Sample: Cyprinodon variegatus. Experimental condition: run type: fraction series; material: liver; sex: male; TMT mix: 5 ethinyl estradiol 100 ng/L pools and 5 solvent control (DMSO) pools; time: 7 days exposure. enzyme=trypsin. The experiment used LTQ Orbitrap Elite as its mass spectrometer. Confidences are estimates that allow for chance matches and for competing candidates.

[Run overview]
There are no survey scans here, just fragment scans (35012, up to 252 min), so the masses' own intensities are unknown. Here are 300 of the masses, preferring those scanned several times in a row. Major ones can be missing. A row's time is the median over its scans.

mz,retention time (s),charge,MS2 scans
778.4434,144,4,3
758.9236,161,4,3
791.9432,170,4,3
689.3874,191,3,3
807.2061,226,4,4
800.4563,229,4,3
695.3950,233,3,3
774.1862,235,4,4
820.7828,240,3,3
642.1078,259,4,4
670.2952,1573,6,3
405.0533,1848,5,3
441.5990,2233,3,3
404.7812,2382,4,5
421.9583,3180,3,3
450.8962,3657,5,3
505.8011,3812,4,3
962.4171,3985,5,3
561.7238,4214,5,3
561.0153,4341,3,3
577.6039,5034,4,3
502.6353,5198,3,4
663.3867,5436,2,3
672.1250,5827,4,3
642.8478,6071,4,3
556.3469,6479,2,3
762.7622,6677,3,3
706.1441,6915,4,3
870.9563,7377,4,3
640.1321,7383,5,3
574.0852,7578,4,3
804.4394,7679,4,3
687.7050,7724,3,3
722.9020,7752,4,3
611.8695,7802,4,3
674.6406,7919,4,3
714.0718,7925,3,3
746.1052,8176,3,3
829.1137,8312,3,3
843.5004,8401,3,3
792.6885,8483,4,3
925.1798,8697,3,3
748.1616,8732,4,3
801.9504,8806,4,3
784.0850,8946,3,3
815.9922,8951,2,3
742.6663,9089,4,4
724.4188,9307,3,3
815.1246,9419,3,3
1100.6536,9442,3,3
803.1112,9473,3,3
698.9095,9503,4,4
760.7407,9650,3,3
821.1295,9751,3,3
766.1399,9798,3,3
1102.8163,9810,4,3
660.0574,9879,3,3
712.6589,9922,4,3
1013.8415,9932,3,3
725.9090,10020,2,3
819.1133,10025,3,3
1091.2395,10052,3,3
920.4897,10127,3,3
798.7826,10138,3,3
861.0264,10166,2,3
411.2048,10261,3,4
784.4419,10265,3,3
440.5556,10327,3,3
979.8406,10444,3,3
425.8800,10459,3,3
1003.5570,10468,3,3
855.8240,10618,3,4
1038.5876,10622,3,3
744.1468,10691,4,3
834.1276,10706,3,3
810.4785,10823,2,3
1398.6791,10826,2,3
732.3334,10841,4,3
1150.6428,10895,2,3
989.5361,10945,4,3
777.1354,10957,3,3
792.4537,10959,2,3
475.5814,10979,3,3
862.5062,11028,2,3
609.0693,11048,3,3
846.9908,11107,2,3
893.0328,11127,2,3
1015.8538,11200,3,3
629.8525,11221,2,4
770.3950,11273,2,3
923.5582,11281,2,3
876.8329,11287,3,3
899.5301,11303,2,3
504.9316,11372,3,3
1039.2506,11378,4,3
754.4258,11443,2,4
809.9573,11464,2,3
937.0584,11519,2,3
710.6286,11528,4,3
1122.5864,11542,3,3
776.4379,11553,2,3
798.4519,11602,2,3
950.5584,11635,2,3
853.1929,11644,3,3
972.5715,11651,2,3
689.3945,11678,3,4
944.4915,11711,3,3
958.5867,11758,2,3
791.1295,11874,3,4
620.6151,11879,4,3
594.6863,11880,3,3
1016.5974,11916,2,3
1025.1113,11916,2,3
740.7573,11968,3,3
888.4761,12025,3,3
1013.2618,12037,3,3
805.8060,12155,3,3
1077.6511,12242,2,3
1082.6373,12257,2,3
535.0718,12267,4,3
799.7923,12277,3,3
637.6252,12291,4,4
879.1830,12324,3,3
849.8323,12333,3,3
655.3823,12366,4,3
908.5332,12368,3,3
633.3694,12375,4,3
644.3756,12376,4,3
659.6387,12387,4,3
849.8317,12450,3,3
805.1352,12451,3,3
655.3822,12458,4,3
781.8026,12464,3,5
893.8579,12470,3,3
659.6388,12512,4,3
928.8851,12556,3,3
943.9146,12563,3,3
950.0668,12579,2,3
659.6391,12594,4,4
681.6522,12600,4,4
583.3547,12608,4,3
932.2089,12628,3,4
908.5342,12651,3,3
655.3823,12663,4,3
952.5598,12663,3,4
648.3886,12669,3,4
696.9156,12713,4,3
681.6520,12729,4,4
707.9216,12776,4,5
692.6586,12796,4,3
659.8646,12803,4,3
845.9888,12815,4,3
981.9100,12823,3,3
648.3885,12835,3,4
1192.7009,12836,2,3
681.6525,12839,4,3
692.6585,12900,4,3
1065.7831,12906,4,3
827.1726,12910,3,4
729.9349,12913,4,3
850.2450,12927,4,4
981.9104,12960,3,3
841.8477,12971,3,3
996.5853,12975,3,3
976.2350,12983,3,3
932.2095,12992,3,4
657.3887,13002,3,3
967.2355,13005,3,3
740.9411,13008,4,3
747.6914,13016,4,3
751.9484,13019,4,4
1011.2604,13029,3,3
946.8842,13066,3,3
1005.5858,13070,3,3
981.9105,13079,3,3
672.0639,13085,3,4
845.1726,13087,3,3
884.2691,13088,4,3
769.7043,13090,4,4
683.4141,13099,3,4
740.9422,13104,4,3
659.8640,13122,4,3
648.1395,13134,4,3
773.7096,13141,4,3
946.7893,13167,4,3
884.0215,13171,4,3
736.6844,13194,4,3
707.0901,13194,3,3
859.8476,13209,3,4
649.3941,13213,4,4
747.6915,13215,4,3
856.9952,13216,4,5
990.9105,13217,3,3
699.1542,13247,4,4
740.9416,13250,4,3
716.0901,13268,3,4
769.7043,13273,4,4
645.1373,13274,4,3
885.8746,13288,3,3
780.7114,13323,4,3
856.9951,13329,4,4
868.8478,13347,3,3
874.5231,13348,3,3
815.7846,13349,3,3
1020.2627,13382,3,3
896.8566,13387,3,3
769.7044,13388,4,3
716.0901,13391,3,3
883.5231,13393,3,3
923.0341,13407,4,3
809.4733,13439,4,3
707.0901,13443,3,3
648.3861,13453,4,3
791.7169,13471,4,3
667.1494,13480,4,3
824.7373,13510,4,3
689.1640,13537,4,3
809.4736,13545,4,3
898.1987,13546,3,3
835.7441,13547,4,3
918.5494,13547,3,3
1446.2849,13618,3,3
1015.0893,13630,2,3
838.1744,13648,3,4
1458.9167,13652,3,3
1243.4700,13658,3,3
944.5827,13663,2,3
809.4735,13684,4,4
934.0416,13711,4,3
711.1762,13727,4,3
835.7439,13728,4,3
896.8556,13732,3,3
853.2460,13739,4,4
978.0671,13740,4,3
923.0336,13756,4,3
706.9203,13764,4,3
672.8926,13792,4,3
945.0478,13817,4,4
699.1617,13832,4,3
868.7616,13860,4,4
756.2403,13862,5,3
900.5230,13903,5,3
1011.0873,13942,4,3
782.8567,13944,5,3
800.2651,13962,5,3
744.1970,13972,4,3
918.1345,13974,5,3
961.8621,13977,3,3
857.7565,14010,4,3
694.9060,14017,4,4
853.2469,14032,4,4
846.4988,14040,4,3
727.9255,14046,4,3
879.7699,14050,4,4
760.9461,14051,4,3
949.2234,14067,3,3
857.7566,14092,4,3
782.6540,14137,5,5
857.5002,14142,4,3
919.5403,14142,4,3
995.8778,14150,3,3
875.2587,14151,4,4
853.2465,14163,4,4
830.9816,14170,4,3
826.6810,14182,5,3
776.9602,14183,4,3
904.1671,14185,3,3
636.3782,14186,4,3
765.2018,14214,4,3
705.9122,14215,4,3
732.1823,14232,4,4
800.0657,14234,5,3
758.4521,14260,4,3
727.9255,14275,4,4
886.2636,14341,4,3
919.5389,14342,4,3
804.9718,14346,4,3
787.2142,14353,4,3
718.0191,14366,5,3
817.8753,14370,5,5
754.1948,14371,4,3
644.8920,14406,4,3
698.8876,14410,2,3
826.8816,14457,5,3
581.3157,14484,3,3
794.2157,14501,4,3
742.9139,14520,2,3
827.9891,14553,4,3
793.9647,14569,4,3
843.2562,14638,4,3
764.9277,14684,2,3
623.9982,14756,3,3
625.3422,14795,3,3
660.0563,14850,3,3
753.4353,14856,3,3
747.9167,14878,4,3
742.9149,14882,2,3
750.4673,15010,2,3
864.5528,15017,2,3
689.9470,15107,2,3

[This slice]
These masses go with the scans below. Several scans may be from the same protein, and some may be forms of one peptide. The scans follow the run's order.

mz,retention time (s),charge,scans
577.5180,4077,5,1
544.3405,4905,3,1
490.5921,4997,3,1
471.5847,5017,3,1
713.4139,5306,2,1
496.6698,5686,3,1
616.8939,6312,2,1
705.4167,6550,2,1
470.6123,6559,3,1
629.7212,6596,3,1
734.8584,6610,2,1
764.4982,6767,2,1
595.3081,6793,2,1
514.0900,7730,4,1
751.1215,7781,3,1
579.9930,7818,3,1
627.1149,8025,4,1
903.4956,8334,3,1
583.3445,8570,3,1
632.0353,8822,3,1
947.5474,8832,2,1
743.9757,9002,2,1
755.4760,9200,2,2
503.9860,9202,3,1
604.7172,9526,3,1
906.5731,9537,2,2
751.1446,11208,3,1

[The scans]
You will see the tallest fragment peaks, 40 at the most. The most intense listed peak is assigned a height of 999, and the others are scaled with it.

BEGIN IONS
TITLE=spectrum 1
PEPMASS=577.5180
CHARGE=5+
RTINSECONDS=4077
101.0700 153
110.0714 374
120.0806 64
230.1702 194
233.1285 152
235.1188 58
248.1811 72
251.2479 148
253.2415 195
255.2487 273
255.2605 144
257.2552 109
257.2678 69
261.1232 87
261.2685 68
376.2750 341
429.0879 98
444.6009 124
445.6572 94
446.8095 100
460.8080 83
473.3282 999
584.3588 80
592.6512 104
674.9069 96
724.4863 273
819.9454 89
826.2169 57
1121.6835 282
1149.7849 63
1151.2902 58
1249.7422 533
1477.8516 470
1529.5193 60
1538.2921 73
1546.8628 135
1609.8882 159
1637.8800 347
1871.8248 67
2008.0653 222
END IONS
Proposed sequence: (+229.16)-HK(+229.16)PVSNQVEC(+57.02)HPYFTQPK(+229.16) - 0.99
Marked peaks:
101.0700	imm(Q)
110.0714	imm(H)
120.0806	imm(F)
230.1702	cleaved tag
233.1285	internal PY-CO
235.1188	internal HP
261.1232	internal PY
376.2750	y1
460.8080	b4^2+
473.3282	y2
584.3588	y3-NH3
674.9069	b8^2+
724.4863	b2
1121.6835	b6
1249.7422	b7
1477.8516	b9
1609.8882	a10
1637.8800	b10

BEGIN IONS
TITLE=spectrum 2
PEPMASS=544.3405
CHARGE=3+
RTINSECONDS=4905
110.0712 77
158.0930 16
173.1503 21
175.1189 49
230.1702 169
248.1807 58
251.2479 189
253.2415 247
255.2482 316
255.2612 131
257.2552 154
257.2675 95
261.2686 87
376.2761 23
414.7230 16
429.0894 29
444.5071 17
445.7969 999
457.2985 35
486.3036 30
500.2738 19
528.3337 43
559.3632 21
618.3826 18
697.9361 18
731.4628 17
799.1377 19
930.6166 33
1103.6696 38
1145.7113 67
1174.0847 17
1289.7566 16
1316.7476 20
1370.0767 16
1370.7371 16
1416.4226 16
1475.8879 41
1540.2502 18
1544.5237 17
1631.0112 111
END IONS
Proposed sequence: (+229.16)-INAPYK(+229.16)PITR - 0.70
Marked peaks:
158.0930	y1-NH3
175.1189	y1
230.1702	cleaved tag
457.2985	b2
486.3036	y4
528.3337	b3
1103.6696	y7
1145.7113	b6
1631.0112	precursor

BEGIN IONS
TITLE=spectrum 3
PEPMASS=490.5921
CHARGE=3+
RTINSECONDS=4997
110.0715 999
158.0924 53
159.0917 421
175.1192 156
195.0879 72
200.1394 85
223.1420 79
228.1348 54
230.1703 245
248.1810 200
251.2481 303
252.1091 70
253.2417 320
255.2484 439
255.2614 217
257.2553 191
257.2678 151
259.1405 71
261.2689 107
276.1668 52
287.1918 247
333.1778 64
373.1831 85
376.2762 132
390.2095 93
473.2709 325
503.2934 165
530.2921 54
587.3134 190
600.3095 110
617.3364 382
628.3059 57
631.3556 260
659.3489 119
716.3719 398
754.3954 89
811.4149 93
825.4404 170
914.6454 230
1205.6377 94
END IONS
Proposed sequence: (+229.16)-GWWGHNLNTR - 0.99
Marked peaks:
110.0715	imm(H)
158.0924	y1-NH3
159.0917	imm(W)
175.1192	y1
195.0879	internal GH
200.1394	internal NL-CO
228.1348	internal NL
230.1703	cleaved tag
252.1091	internal HN
259.1405	y2-NH3
276.1668	y2
287.1918	b1
373.1831	y3-NH3
390.2095	y3
473.2709	b2
503.2934	y4
600.3095	y5-NH3
617.3364	y5
631.3556	a3
659.3489	b3
716.3719	b4
754.3954	y6
811.4149	y7

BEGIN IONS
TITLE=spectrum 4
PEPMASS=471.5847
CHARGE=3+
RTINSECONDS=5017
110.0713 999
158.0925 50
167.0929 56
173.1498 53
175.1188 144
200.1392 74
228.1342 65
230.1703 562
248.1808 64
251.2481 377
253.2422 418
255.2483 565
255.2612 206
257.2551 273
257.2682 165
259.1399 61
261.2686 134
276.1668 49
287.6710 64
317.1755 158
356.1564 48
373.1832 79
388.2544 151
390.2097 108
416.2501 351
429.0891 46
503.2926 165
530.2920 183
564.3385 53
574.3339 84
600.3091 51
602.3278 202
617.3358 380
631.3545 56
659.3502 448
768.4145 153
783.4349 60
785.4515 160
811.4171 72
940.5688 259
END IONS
Relative to scan 3, the neutral mass is about 57.02 Da lighter. Shared peaks include scan 3's y1, y2, y3, y4, y5 and y7. Moved by the same mass: that scan's b2 to 416.2501 (b1 here), b3 to 602.3278 (b2 here), b4 to 659.3502 (b3 here).
Proposed sequence: (+229.16)-WWGHNLNTR - 0.99
Marked peaks:
110.0713	imm(H)
158.0925	y1-NH3
175.1188	y1
200.1392	internal NL-CO
228.1342	internal NL
230.1703	cleaved tag
259.1399	y2-NH3
276.1668	y2
373.1832	y3-NH3
388.2544	a1
390.2097	y3
416.2501	b1
503.2926	y4
574.3339	a2
600.3091	y5-NH3
602.3278	b2
617.3358	y5
631.3545	a3
659.3502	b3
811.4171	y7

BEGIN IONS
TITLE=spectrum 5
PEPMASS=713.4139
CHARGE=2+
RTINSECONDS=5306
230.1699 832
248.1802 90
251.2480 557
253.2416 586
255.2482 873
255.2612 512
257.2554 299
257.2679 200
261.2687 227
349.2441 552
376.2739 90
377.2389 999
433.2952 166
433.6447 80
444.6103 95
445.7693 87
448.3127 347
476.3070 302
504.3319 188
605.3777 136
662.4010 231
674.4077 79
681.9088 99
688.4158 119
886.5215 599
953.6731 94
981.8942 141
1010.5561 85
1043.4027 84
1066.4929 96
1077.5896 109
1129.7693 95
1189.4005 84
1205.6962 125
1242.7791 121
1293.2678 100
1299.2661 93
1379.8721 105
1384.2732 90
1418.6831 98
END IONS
Proposed sequence: (+229.16)-FVPTM(+15.99)TAGK(+229.16) - 0.99
Marked peaks:
230.1699	cleaved tag
349.2441	a1
376.2739	y1
377.2389	b1
433.2952	y2
448.3127	a2
476.3070	b2
504.3319	y3
605.3777	y4
674.4077	b4
688.4158	y5-CH4SO
886.5215	y7-CH4SO

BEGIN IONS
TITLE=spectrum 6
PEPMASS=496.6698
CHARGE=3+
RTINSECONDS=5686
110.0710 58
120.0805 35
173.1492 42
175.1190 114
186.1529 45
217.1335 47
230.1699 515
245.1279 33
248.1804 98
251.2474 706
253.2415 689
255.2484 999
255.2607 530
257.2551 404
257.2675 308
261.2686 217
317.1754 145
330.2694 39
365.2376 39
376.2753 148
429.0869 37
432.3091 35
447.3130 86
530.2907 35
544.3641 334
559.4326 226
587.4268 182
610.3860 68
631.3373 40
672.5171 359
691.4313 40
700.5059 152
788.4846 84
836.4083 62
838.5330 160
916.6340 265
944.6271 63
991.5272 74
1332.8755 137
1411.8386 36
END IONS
Proposed sequence: (+229.16)-K(+229.16)LPFPAK(+229.16) - 0.99
Marked peaks:
120.0805	imm(F)
230.1699	cleaved tag
376.2753	y1
447.3130	y2
544.3641	y3
559.4326	a1
587.4268	b1
672.5171	a2
691.4313	y4
700.5059	b2
788.4846	y5
916.6340	a4
944.6271	b4

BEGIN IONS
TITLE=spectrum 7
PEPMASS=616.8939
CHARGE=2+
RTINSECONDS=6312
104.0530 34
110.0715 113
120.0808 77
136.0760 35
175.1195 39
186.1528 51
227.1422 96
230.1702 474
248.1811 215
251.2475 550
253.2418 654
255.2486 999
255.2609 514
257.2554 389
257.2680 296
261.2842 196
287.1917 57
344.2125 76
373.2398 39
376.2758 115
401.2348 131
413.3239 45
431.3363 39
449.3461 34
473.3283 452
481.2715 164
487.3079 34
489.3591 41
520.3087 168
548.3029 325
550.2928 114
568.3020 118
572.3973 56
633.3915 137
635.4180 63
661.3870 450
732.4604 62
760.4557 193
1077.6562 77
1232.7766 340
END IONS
Proposed sequence: (+229.16)-GNFLVPK(+229.16) - 0.99
Marked peaks:
120.0808	imm(F)
230.1702	cleaved tag
287.1917	b1
373.2398	a2
376.2758	y1
401.2348	b2
473.3283	y2
520.3087	a3
548.3029	b3
572.3973	y3
633.3915	a4
661.3870	b4
732.4604	a5
760.4557	b5
1232.7766	precursor

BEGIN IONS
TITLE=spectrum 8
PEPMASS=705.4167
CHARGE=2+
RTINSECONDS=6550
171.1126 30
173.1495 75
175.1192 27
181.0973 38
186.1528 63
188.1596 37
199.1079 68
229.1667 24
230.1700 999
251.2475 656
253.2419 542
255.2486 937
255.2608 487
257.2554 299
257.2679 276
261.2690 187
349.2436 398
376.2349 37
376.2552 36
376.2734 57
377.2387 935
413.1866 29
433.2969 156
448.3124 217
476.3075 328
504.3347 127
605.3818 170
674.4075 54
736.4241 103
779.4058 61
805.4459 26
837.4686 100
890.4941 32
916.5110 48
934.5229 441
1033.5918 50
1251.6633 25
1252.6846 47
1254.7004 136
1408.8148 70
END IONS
Against scan 5, this peptide measures about 15.99 Da lighter. The peaks in common include that scan's b1, b2, b4, y1, y2, y3 and y4.
Proposed sequence: (+229.16)-FVPTMTAGK(+229.16) - 0.99
Marked peaks:
230.1700	cleaved tag
349.2436	a1
376.2734	y1
377.2387	b1
433.2969	y2
448.3124	a2
476.3075	b2
504.3347	y3
605.3818	y4
674.4075	b4
736.4241	y5
805.4459	b5
837.4686	y6
916.5110	y7-H2O
934.5229	y7
1033.5918	y8

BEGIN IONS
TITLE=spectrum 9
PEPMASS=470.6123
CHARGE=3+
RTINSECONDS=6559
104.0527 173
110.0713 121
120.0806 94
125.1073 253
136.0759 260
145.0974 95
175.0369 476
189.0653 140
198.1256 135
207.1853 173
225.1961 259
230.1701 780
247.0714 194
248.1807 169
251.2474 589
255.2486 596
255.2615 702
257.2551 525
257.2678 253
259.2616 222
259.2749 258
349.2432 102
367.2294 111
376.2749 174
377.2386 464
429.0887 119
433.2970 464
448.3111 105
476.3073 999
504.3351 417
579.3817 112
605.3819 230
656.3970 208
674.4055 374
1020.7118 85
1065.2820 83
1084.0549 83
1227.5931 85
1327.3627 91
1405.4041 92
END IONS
Same neutral mass as scan 8, at another charge and at about the same time. The peaks in common include that scan's b1, b2, b4, y1, y2, y3 and y4.
Proposed sequence: (+229.16)-FVPTMTAGK(+229.16) - 0.99
Marked peaks:
104.0527	imm(M)
120.0806	imm(F)
230.1701	cleaved tag
349.2432	a1
376.2749	y1
377.2386	b1
433.2970	y2
448.3111	a2
476.3073	b2
504.3351	y3
605.3819	y4
656.3970	b4-H2O
674.4055	b4

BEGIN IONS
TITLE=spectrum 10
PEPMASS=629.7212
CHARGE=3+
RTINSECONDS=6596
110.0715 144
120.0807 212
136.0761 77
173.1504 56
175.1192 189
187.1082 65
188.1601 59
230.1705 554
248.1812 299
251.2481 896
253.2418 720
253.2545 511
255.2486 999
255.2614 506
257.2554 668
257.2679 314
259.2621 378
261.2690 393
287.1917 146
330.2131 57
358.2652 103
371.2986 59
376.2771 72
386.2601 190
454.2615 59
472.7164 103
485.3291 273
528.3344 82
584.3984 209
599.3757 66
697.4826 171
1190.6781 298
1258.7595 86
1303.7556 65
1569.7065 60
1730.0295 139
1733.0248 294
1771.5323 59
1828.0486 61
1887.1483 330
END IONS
Proposed sequence: (+229.16)-GVVVIPK(+229.16)SFTPER - 0.99
Marked peaks:
120.0807	imm(F)
175.1192	y1
230.1705	cleaved tag
287.1917	b1
358.2652	a2
386.2601	b2
485.3291	b3
584.3984	b4
697.4826	b5
1190.6781	y8
1303.7556	y9
1887.1483	precursor

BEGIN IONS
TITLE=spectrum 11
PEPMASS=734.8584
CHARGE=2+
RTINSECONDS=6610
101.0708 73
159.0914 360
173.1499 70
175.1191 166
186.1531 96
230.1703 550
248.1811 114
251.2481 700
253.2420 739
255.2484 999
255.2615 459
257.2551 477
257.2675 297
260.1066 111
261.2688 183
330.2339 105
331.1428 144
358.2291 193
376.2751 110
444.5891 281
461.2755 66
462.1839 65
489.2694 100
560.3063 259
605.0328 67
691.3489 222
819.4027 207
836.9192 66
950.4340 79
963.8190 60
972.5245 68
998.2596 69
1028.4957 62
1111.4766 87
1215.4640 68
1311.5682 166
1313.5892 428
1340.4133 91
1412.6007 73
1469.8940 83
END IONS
Proposed sequence: (+229.16)-QMAMQMAWSR - 0.99
Marked peaks:
101.0708	imm(Q)
159.0914	imm(W)
175.1191	y1
230.1703	cleaved tag
330.2339	a1
331.1428	internal AMQ
358.2291	b1
461.2755	a2
462.1839	internal MAMQ
489.2694	b2
560.3063	b3
691.3489	b4
819.4027	b5
1111.4766	y9

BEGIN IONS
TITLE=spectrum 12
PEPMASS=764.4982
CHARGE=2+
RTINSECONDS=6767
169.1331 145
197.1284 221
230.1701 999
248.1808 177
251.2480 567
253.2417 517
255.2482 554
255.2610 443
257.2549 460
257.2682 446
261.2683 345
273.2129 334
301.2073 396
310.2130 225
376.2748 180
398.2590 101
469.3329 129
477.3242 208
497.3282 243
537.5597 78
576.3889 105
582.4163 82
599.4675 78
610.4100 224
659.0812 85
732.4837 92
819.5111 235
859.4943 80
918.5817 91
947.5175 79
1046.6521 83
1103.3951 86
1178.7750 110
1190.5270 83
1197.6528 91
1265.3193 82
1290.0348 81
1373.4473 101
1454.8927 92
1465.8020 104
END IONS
Proposed sequence: (+229.16)-APVIVSGVVTK(+229.16) - 0.99
Marked peaks:
230.1701	cleaved tag
273.2129	a1
301.2073	b1
310.2130	internal PVI
376.2748	y1
398.2590	b2
469.3329	a3
477.3242	y2
497.3282	b3
576.3889	y3
582.4163	a4
610.4100	b4
732.4837	y5
819.5111	y6
918.5817	y7

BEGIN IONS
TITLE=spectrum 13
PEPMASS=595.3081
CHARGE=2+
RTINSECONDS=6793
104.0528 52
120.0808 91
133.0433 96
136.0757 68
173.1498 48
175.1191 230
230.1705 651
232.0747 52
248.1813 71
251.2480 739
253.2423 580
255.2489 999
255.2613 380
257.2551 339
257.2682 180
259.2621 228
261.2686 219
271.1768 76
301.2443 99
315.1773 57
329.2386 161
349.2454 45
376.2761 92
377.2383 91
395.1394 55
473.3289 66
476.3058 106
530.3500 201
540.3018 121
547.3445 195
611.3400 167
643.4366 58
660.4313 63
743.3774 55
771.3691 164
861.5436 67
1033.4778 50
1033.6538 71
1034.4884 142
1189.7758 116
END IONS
Proposed sequence: (+229.16)-FYAC(+57.02)MLR - 0.75
Marked peaks:
104.0528	imm(M)
120.0808	imm(F)
133.0433	imm(C(cam))
136.0757	imm(Y)
175.1191	y1
230.1705	cleaved tag
271.1768	y2-NH3
349.2454	a1
377.2383	b1
540.3018	b2
611.3400	b3
743.3774	a4
771.3691	b4
Looks chimeric with: (+229.16)-VFAIGPK(+229.16), 2+, precursor 595.39. Ions: y1 376.2761, y2 473.3289, b2 476.3058, y3 530.3500, b3 547.3445, y4 643.4366, b4 660.4313, y6 861.5436

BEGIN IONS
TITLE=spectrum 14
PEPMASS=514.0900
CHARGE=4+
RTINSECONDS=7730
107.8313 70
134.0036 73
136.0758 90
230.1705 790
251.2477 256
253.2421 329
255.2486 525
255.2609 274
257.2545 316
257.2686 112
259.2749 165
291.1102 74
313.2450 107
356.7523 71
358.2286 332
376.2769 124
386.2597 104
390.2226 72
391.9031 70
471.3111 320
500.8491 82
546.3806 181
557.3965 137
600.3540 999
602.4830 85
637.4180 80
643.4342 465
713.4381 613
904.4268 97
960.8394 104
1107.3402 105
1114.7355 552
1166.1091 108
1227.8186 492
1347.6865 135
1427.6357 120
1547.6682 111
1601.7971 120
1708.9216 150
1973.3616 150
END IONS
Proposed sequence: (+229.16)-QLELILNK(+229.16)PGLK(+229.16) - 0.99
Marked peaks:
230.1705	cleaved tag
358.2286	b1
376.2769	y1
471.3111	b2
500.8491	y5^2+
546.3806	y3
600.3540	b3
643.4342	y4
713.4381	b4
1114.7355	y6
1227.8186	y7

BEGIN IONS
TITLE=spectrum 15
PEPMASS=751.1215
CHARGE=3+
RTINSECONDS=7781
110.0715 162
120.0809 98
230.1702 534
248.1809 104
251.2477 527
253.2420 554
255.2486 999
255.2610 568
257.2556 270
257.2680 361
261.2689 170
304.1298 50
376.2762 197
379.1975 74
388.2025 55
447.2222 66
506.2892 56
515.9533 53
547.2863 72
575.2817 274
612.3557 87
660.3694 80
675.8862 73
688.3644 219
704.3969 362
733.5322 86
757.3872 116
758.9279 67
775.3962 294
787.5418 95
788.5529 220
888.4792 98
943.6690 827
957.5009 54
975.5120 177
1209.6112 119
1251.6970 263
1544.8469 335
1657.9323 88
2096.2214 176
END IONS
Proposed sequence: (+229.16)-GC(+57.02)QLSLSFSVPIK(+229.16)K(+229.16) - 0.99
Marked peaks:
120.0809	imm(F)
230.1702	cleaved tag
376.2762	y1
447.2222	b2
547.2863	a3
575.2817	b3
660.3694	a4
688.3644	b4
733.5322	y2
757.3872	b5-H2O
775.3962	b5
888.4792	b6
943.6690	y4
957.5009	b7-H2O
975.5120	b7
1209.6112	b9

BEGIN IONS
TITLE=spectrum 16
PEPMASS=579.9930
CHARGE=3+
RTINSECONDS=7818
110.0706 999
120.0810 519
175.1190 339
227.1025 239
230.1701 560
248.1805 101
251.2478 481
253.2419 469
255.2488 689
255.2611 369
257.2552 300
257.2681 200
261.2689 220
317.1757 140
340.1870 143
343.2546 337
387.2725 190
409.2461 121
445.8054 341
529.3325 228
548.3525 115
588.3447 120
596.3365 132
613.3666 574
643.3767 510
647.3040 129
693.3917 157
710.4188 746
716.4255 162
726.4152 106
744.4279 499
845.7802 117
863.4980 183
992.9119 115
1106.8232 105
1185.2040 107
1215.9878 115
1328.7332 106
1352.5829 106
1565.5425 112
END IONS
Proposed sequence: (+229.16)-LWNTFHPPELVR - 0.99
Marked peaks:
110.0706	imm(H)
120.0810	imm(F)
175.1190	y1
227.1025	internal PE
230.1701	cleaved tag
340.1870	internal PEL
343.2546	b1
387.2725	y3
529.3325	b2
596.3365	y5-NH3
613.3666	y5
643.3767	b3
693.3917	y6-NH3
710.4188	y6
716.4255	a4
726.4152	b4-H2O
744.4279	b4

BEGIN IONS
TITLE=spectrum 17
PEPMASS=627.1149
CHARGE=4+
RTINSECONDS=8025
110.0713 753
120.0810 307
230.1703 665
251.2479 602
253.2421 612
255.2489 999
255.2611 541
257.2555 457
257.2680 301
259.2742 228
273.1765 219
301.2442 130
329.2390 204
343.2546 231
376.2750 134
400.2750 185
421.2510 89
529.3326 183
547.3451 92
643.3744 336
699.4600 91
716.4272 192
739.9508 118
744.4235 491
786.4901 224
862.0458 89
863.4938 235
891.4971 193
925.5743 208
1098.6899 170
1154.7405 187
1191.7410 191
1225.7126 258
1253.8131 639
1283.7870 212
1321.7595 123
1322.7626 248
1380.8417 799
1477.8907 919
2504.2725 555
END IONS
Relative to scan 16, this peptide measures about 767.47 Da heavier. The peaks in common include scan 16's b1, b2, b3 and b4. Shifted by that mass: scan 16's y3 to 1154.7405 (y8 here), y5 to 1380.8417 (y10 here), y6 to 1477.8907 (y11 here).
Proposed sequence: (+229.16)-LWNTFHPPELVRPALEK(+229.16) - 0.99
Marked peaks:
110.0713	imm(H)
120.0810	imm(F)
230.1703	cleaved tag
343.2546	b1
376.2750	y1
529.3326	b2
643.3744	b3
716.4272	a4
744.4235	b4
786.4901	y5
863.4938	a5
891.4971	b5
1154.7405	y8
1283.7870	y9
1380.8417	y10
1477.8907	y11

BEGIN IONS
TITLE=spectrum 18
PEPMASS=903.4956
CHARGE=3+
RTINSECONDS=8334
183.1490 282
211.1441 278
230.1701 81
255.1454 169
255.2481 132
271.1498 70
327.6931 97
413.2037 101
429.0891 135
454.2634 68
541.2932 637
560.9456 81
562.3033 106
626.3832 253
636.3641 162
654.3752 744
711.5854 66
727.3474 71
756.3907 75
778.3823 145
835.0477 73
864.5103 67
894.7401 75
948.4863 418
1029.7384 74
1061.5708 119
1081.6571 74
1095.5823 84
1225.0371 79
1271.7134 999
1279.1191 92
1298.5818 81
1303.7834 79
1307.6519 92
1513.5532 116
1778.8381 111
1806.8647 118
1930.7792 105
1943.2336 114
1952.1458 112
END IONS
Proposed sequence: (+229.16)-SHSIPLSDGNSIPLIGLGTYANPR - 0.90
Marked peaks:
183.1490	internal IP-CO
211.1441	internal IP
230.1701	cleaved tag
255.1454	y2-NH3
271.1498	b3^2+
327.6931	b4^2+
413.2037	internal PLSD
454.2634	b2
541.2932	b3
562.3033	b9^2+
626.3832	a4
636.3641	y12^2+
654.3752	b4
778.3823	y7
864.5103	b6
948.4863	y9
1061.5708	y10
1271.7134	y12
1307.6519	b11-NH3

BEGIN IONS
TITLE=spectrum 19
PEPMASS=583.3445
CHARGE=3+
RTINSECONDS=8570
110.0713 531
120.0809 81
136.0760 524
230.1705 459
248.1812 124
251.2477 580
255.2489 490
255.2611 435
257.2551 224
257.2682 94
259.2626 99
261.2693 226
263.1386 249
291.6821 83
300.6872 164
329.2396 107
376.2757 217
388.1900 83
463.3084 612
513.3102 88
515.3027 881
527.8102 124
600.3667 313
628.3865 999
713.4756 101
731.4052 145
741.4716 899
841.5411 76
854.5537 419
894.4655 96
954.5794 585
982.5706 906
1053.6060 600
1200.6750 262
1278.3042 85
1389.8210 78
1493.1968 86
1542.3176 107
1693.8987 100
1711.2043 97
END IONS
Proposed sequence: (+229.16)-VADLLLYMHSK(+229.16) - 0.99
Marked peaks:
110.0713	imm(H)
136.0760	imm(Y)
230.1705	cleaved tag
291.6821	y3-H2O^2+
300.6872	y3^2+
329.2396	b1
376.2757	y1
463.3084	y2
515.3027	b3
600.3667	y3
628.3865	b4
713.4756	a5
731.4052	y4
741.4716	b5
854.5537	b6
894.4655	y5

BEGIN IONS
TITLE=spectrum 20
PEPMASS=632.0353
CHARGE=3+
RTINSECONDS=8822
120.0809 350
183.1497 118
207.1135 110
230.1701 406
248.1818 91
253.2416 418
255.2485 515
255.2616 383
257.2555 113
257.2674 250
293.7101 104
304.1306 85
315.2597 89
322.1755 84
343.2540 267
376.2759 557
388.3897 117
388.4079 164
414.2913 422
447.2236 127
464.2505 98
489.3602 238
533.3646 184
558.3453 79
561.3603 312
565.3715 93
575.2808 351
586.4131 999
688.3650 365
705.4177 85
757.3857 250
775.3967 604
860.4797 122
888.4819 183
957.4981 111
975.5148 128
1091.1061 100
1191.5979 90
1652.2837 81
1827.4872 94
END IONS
Compared with scan 15, this peptide measures about 357.26 Da lighter. Shared peaks include scan 15's b2, b3, b4, b5, b6, b7 and y1. Moved by the same mass: that scan's y4 to 586.4131 (y3 here).
Proposed sequence: (+229.16)-GC(+57.02)QLSLSFSVPIK(+229.16) - 0.99
Marked peaks:
120.0809	imm(F)
230.1701	cleaved tag
293.7101	y3^2+
376.2759	y1
447.2236	b2
489.3602	y2
575.2808	b3
586.4131	y3
688.3650	b4
757.3857	b5-H2O
775.3967	b5
888.4819	b6
957.4981	b7-H2O
975.5148	b7
1191.5979	b9-H2O

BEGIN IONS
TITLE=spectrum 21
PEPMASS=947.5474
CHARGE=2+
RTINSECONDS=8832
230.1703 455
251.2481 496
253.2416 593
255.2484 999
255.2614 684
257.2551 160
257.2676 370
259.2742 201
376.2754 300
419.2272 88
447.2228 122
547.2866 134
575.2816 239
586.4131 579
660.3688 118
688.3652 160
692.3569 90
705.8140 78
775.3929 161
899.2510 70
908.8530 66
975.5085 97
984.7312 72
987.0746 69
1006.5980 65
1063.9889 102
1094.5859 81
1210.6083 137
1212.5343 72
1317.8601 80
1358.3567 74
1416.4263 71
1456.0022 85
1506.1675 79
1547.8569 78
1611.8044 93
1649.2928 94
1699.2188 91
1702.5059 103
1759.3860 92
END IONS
Same neutral mass as scan 20, at another charge and at about the same time. Recurring here: scan 20's b2, b3, b4, b5, b7, y1 and y3.
Proposed sequence: (+229.16)-GC(+57.02)QLSLSFSVPIK(+229.16) - 0.99
Marked peaks:
230.1703	cleaved tag
376.2754	y1
419.2272	a2
447.2228	b2
547.2866	a3
575.2816	b3
586.4131	y3
660.3688	a4
688.3652	b4
775.3929	b5
975.5085	b7

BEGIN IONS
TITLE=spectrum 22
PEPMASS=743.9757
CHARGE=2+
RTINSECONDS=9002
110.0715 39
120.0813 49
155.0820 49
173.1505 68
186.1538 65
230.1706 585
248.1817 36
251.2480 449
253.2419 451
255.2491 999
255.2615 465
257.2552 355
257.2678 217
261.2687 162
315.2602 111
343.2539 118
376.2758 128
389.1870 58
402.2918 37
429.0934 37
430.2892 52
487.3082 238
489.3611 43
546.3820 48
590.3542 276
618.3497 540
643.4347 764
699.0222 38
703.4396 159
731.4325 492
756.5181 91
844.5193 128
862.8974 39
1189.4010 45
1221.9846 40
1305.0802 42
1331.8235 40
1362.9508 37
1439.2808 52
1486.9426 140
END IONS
Proposed sequence: (+229.16)-LSGMIIPGLK(+229.16) - 0.99
Marked peaks:
230.1706	cleaved tag
315.2602	a1
343.2539	b1
376.2758	y1
389.1870	internal SGMI
402.2918	a2
430.2892	b2
487.3082	b3
489.3611	y2
546.3820	y3
590.3542	a4
618.3497	b4
643.4347	y4
703.4396	a5
731.4325	b5
756.5181	y5
844.5193	b6
1486.9426	precursor

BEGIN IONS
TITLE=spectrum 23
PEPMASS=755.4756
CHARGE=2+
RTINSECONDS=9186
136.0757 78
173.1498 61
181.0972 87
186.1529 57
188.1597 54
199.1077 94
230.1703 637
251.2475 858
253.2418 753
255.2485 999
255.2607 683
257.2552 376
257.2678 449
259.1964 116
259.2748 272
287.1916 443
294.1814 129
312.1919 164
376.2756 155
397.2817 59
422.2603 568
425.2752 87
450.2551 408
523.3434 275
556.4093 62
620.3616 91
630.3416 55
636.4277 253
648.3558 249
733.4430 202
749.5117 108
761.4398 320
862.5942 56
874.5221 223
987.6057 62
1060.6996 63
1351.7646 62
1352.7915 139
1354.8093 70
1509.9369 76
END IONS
Proposed sequence: (+229.16)-GYPTLIIFK(+229.16) - 0.99
Marked peaks:
136.0757	imm(Y)
230.1703	cleaved tag
259.1964	a1
287.1916	b1
294.1814	internal PTL-H2O
312.1919	internal PTL
376.2756	y1
422.2603	a2
425.2752	internal PTLI
450.2551	b2
523.3434	y2
620.3616	a4
630.3416	b4-H2O
636.4277	y3
648.3558	b4
733.4430	a5
749.5117	y4
761.4398	b5
862.5942	y5
874.5221	b6
987.6057	b7
1060.6996	y7
1509.9369	precursor

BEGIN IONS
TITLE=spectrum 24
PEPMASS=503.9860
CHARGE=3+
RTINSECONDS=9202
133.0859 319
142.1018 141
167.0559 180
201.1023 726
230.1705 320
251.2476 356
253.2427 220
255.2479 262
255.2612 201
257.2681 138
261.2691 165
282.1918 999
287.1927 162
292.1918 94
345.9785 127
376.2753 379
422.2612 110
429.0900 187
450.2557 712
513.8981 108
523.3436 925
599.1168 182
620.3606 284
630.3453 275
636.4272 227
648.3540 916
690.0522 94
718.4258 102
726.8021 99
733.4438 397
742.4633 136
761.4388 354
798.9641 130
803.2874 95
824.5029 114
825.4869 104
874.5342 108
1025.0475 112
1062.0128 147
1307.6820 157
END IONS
The same neutral mass as scan 23, in a different charge state and at about the same time. Shared peaks include scan 23's b1, b2, b4, b5, y1, y2 and y3.
Proposed sequence: (+229.16)-GYPTLIIFK(+229.16) - 0.99
Marked peaks:
230.1705	cleaved tag
287.1927	b1
376.2753	y1
422.2612	a2
450.2557	b2
523.3436	y2
620.3606	a4
630.3453	b4-H2O
636.4272	y3
648.3540	b4
733.4438	a5
761.4388	b5

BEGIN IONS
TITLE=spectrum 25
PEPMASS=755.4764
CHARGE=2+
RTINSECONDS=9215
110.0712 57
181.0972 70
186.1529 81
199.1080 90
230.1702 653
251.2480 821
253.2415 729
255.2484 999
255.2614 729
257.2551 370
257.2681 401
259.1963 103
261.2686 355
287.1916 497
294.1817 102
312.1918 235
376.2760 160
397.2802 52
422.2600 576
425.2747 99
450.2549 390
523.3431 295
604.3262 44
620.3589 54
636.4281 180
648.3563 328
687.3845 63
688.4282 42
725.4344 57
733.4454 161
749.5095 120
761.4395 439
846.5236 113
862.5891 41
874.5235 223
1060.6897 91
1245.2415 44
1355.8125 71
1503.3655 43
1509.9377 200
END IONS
Same precursor as scan 23 and at about the same time. Recurring here: that scan's b5, b6, y1, y2, y3, y4, y5 and y7.
Proposed sequence: (+229.16)-GYPTLIIFK(+229.16) - 0.99
Marked peaks:
230.1702	cleaved tag
259.1963	a1
287.1916	b1
294.1817	internal PTL-H2O
312.1918	internal PTL
376.2760	y1
422.2600	a2
425.2747	internal PTLI
450.2549	b2
523.3431	y2
620.3589	a4
636.4281	y3
648.3563	b4
733.4454	a5
749.5095	y4
761.4395	b5
846.5236	a6
862.5891	y5
874.5235	b6
1060.6897	y7
1509.9377	precursor

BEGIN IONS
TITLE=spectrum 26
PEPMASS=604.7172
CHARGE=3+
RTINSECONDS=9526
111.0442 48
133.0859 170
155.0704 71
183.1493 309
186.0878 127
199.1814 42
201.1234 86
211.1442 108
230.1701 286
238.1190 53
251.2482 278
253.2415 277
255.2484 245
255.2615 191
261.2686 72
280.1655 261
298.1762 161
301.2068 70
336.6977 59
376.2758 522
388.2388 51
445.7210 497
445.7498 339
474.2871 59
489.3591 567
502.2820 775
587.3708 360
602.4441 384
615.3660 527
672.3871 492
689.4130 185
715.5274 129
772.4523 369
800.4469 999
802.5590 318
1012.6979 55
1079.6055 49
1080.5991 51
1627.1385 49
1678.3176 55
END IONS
Proposed sequence: (+229.16)-ASGGIGQPLSLLLK(+229.16) - 0.99
Marked peaks:
183.1493	internal PL-CO
186.0878	internal GQ
201.1234	internal LS
211.1442	internal PL
230.1701	cleaved tag
280.1655	internal PLS-H2O
298.1762	internal PLS
301.2068	b1
376.2758	y1
388.2388	b2
474.2871	a4
489.3591	y2
502.2820	b4
587.3708	a5
602.4441	y3
615.3660	b5
672.3871	b6
715.5274	y4
772.4523	a7
800.4469	b7
802.5590	y5
1012.6979	y7
1079.6055	b10-H2O

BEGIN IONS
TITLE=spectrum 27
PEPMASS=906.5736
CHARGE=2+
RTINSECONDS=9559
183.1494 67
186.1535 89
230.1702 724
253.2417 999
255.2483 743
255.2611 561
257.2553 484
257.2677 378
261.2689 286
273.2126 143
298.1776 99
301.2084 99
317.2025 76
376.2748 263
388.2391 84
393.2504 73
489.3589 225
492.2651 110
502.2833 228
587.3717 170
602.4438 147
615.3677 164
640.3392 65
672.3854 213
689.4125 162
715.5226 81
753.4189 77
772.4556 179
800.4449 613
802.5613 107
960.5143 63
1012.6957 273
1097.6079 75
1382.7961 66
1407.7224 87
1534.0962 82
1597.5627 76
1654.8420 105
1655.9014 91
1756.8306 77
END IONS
Same neutral mass as scan 26, in a different charge state. Shared peaks include that scan's b6, b7, y1, y2, y3, y4, y5 and y7.
Proposed sequence: (+229.16)-ASGGIGQPLSLLLK(+229.16) - 0.99
Marked peaks:
230.1702	cleaved tag
273.2126	a1
298.1776	internal PLS
301.2084	b1
376.2748	y1
388.2391	b2
489.3589	y2
502.2833	b4
587.3717	a5
602.4438	y3
615.3677	b5
672.3854	b6
715.5226	y4
772.4556	a7
800.4449	b7
802.5613	y5
1012.6957	y7
1097.6079	b10

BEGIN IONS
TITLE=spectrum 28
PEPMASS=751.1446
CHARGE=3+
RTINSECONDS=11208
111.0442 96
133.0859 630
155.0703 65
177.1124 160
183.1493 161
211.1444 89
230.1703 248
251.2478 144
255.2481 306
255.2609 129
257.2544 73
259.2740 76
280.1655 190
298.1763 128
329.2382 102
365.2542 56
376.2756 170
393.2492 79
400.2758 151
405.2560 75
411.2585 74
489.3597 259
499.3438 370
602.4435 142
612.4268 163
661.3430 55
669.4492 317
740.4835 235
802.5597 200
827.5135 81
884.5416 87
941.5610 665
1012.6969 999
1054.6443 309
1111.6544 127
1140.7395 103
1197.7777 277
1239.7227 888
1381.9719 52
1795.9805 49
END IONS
Relative to scan 27, the neutral mass is about 439.28 Da heavier. Shared peaks include scan 27's y1, y2, y3, y5 and y7. Moved by the same mass: that scan's b1 to 740.4835 (b6 here), b2 to 827.5135 (b7 here), b4 to 941.5610 (b9 here), b5 to 1054.6443 (b10 here), b7 to 1239.7227 (b12 here).
Proposed sequence: (+229.16)-VAVLGASGGIGQPLSLLLK(+229.16) - 0.99
Marked peaks:
183.1493	internal PL-CO
211.1444	internal PL
230.1703	cleaved tag
280.1655	internal PLS-H2O
298.1763	internal PLS
329.2382	b1
376.2756	y1
400.2758	b2
411.2585	internal PLSL
489.3597	y2
499.3438	b3
602.4435	y3
612.4268	b4
669.4492	b5
740.4835	b6
802.5597	y5
827.5135	b7
884.5416	b8
941.5610	b9
1012.6969	y7
1054.6443	b10
1197.7777	y9
1239.7227	b12

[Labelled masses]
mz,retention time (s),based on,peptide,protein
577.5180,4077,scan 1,(+229.16)-HK(+229.16)PVSNQVEC(+57.02)HPYFTQPK(+229.16),Aldo-keto reductase family 1 member D1 (A0A3Q2CBN5)
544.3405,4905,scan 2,(+229.16)-INAPYK(+229.16)PITR (uncertain),"Large ribosomal subunit protein uL16m (A0A3Q2CZV2), if the peptide is right"
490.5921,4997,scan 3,(+229.16)-GWWGHNLNTR,KYNU
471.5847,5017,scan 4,(+229.16)-WWGHNLNTR,KYNU
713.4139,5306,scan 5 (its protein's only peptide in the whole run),(+229.16)-FVPTM(+15.99)TAGK(+229.16),"Long-chain specific acyl-CoA dehydrogenase, mitochondrial (A0A3Q2FTE3) (rests on one peptide)"
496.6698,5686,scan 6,(+229.16)-K(+229.16)LPFPAK(+229.16),Large ribosomal subunit protein uL16m (A0A3Q2CZV2)
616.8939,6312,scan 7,(+229.16)-GNFLVPK(+229.16),KYNU
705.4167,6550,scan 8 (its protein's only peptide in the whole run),(+229.16)-FVPTMTAGK(+229.16),"Long-chain specific acyl-CoA dehydrogenase, mitochondrial (A0A3Q2FTE3) (rests on one peptide)"
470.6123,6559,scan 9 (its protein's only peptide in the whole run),(+229.16)-FVPTMTAGK(+229.16),"Long-chain specific acyl-CoA dehydrogenase, mitochondrial (A0A3Q2FTE3) (rests on one peptide)"
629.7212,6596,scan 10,(+229.16)-GVVVIPK(+229.16)SFTPER,Aldo-keto reductase family 1 member D1 (A0A3Q2CBN5)
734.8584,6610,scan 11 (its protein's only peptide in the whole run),(+229.16)-QMAMQMAWSR,"Plasminogen receptor, C-terminal lysine transmembrane protein (A0A3Q2CWQ9) (rests on one peptide)"
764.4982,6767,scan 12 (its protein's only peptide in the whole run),(+229.16)-APVIVSGVVTK(+229.16),Death-associated protein (A0A3Q2CCU6) (rests on one peptide)
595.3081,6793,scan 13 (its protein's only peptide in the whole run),(+229.16)-FYAC(+57.02)MLR (uncertain),"NADH dehydrogenase [ubiquinone] 1 beta subcomplex subunit 9 (A0A3Q2C9K6), if the peptide is right (rests on one peptide)"
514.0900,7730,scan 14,(+229.16)-QLELILNK(+229.16)PGLK(+229.16),Aldo-keto reductase family 1 member D1 (A0A3Q2CBN5)
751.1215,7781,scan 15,(+229.16)-GC(+57.02)QLSLSFSVPIK(+229.16)K(+229.16),KYNU
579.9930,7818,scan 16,(+229.16)-LWNTFHPPELVR,Aldo-keto reductase family 1 member D1 (A0A3Q2CBN5)
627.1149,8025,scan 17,(+229.16)-LWNTFHPPELVRPALEK(+229.16),Aldo-keto reductase family 1 member D1 (A0A3Q2CBN5)
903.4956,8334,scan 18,(+229.16)-SHSIPLSDGNSIPLIGLGTYANPR,Aldo-keto reductase family 1 member D1 (A0A3Q2CBN5)
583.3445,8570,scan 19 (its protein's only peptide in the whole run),(+229.16)-VADLLLYMHSK(+229.16),Glyceraldehyde-3-phosphate dehydrogenase (A0A3Q2CDY5) (rests on one peptide)
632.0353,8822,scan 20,(+229.16)-GC(+57.02)QLSLSFSVPIK(+229.16),KYNU
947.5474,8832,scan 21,(+229.16)-GC(+57.02)QLSLSFSVPIK(+229.16),KYNU
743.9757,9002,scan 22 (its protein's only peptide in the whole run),(+229.16)-LSGMIIPGLK(+229.16),Alkylglycerone-phosphate synthase (A0A3Q2DNR7) (rests on one peptide)
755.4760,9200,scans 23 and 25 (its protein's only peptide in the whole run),(+229.16)-GYPTLIIFK(+229.16),Thioredoxin domain-containing protein 5 (A0A3Q2FDT6) (rests on one peptide)
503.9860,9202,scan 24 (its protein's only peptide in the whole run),(+229.16)-GYPTLIIFK(+229.16),Thioredoxin domain-containing protein 5 (A0A3Q2FDT6) (rests on one peptide)
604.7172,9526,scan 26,(+229.16)-ASGGIGQPLSLLLK(+229.16),"Malate dehydrogenase, mitochondrial (A0A3Q2DF78)"
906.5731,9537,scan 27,(+229.16)-ASGGIGQPLSLLLK(+229.16),"Malate dehydrogenase, mitochondrial (A0A3Q2DF78)"
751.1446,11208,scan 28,(+229.16)-VAVLGASGGIGQPLSLLLK(+229.16),"Malate dehydrogenase, mitochondrial (A0A3Q2DF78)"

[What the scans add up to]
- Scans 1, 10, 14, 16, 17 and 18: 6 peptides of Aldo-keto reductase family 1 member D1 (A0A3Q2CBN5). These scans cover residues 7-30, 88-104, 175-204 and 267-279 of its 326 residues.
- Scans 3, 4, 7, 15, 20 and 21: 5 peptides of Kynureninase (KYNU, A0A3Q2EKS6). These scans cover residues 44-50, 304-313 and 400-413 of its 463 residues.
- Scans 26, 27 and 28: 2 peptides of Malate dehydrogenase, mitochondrial (A0A3Q2DF78). These scans cover residues 26-44 of its 163 residues.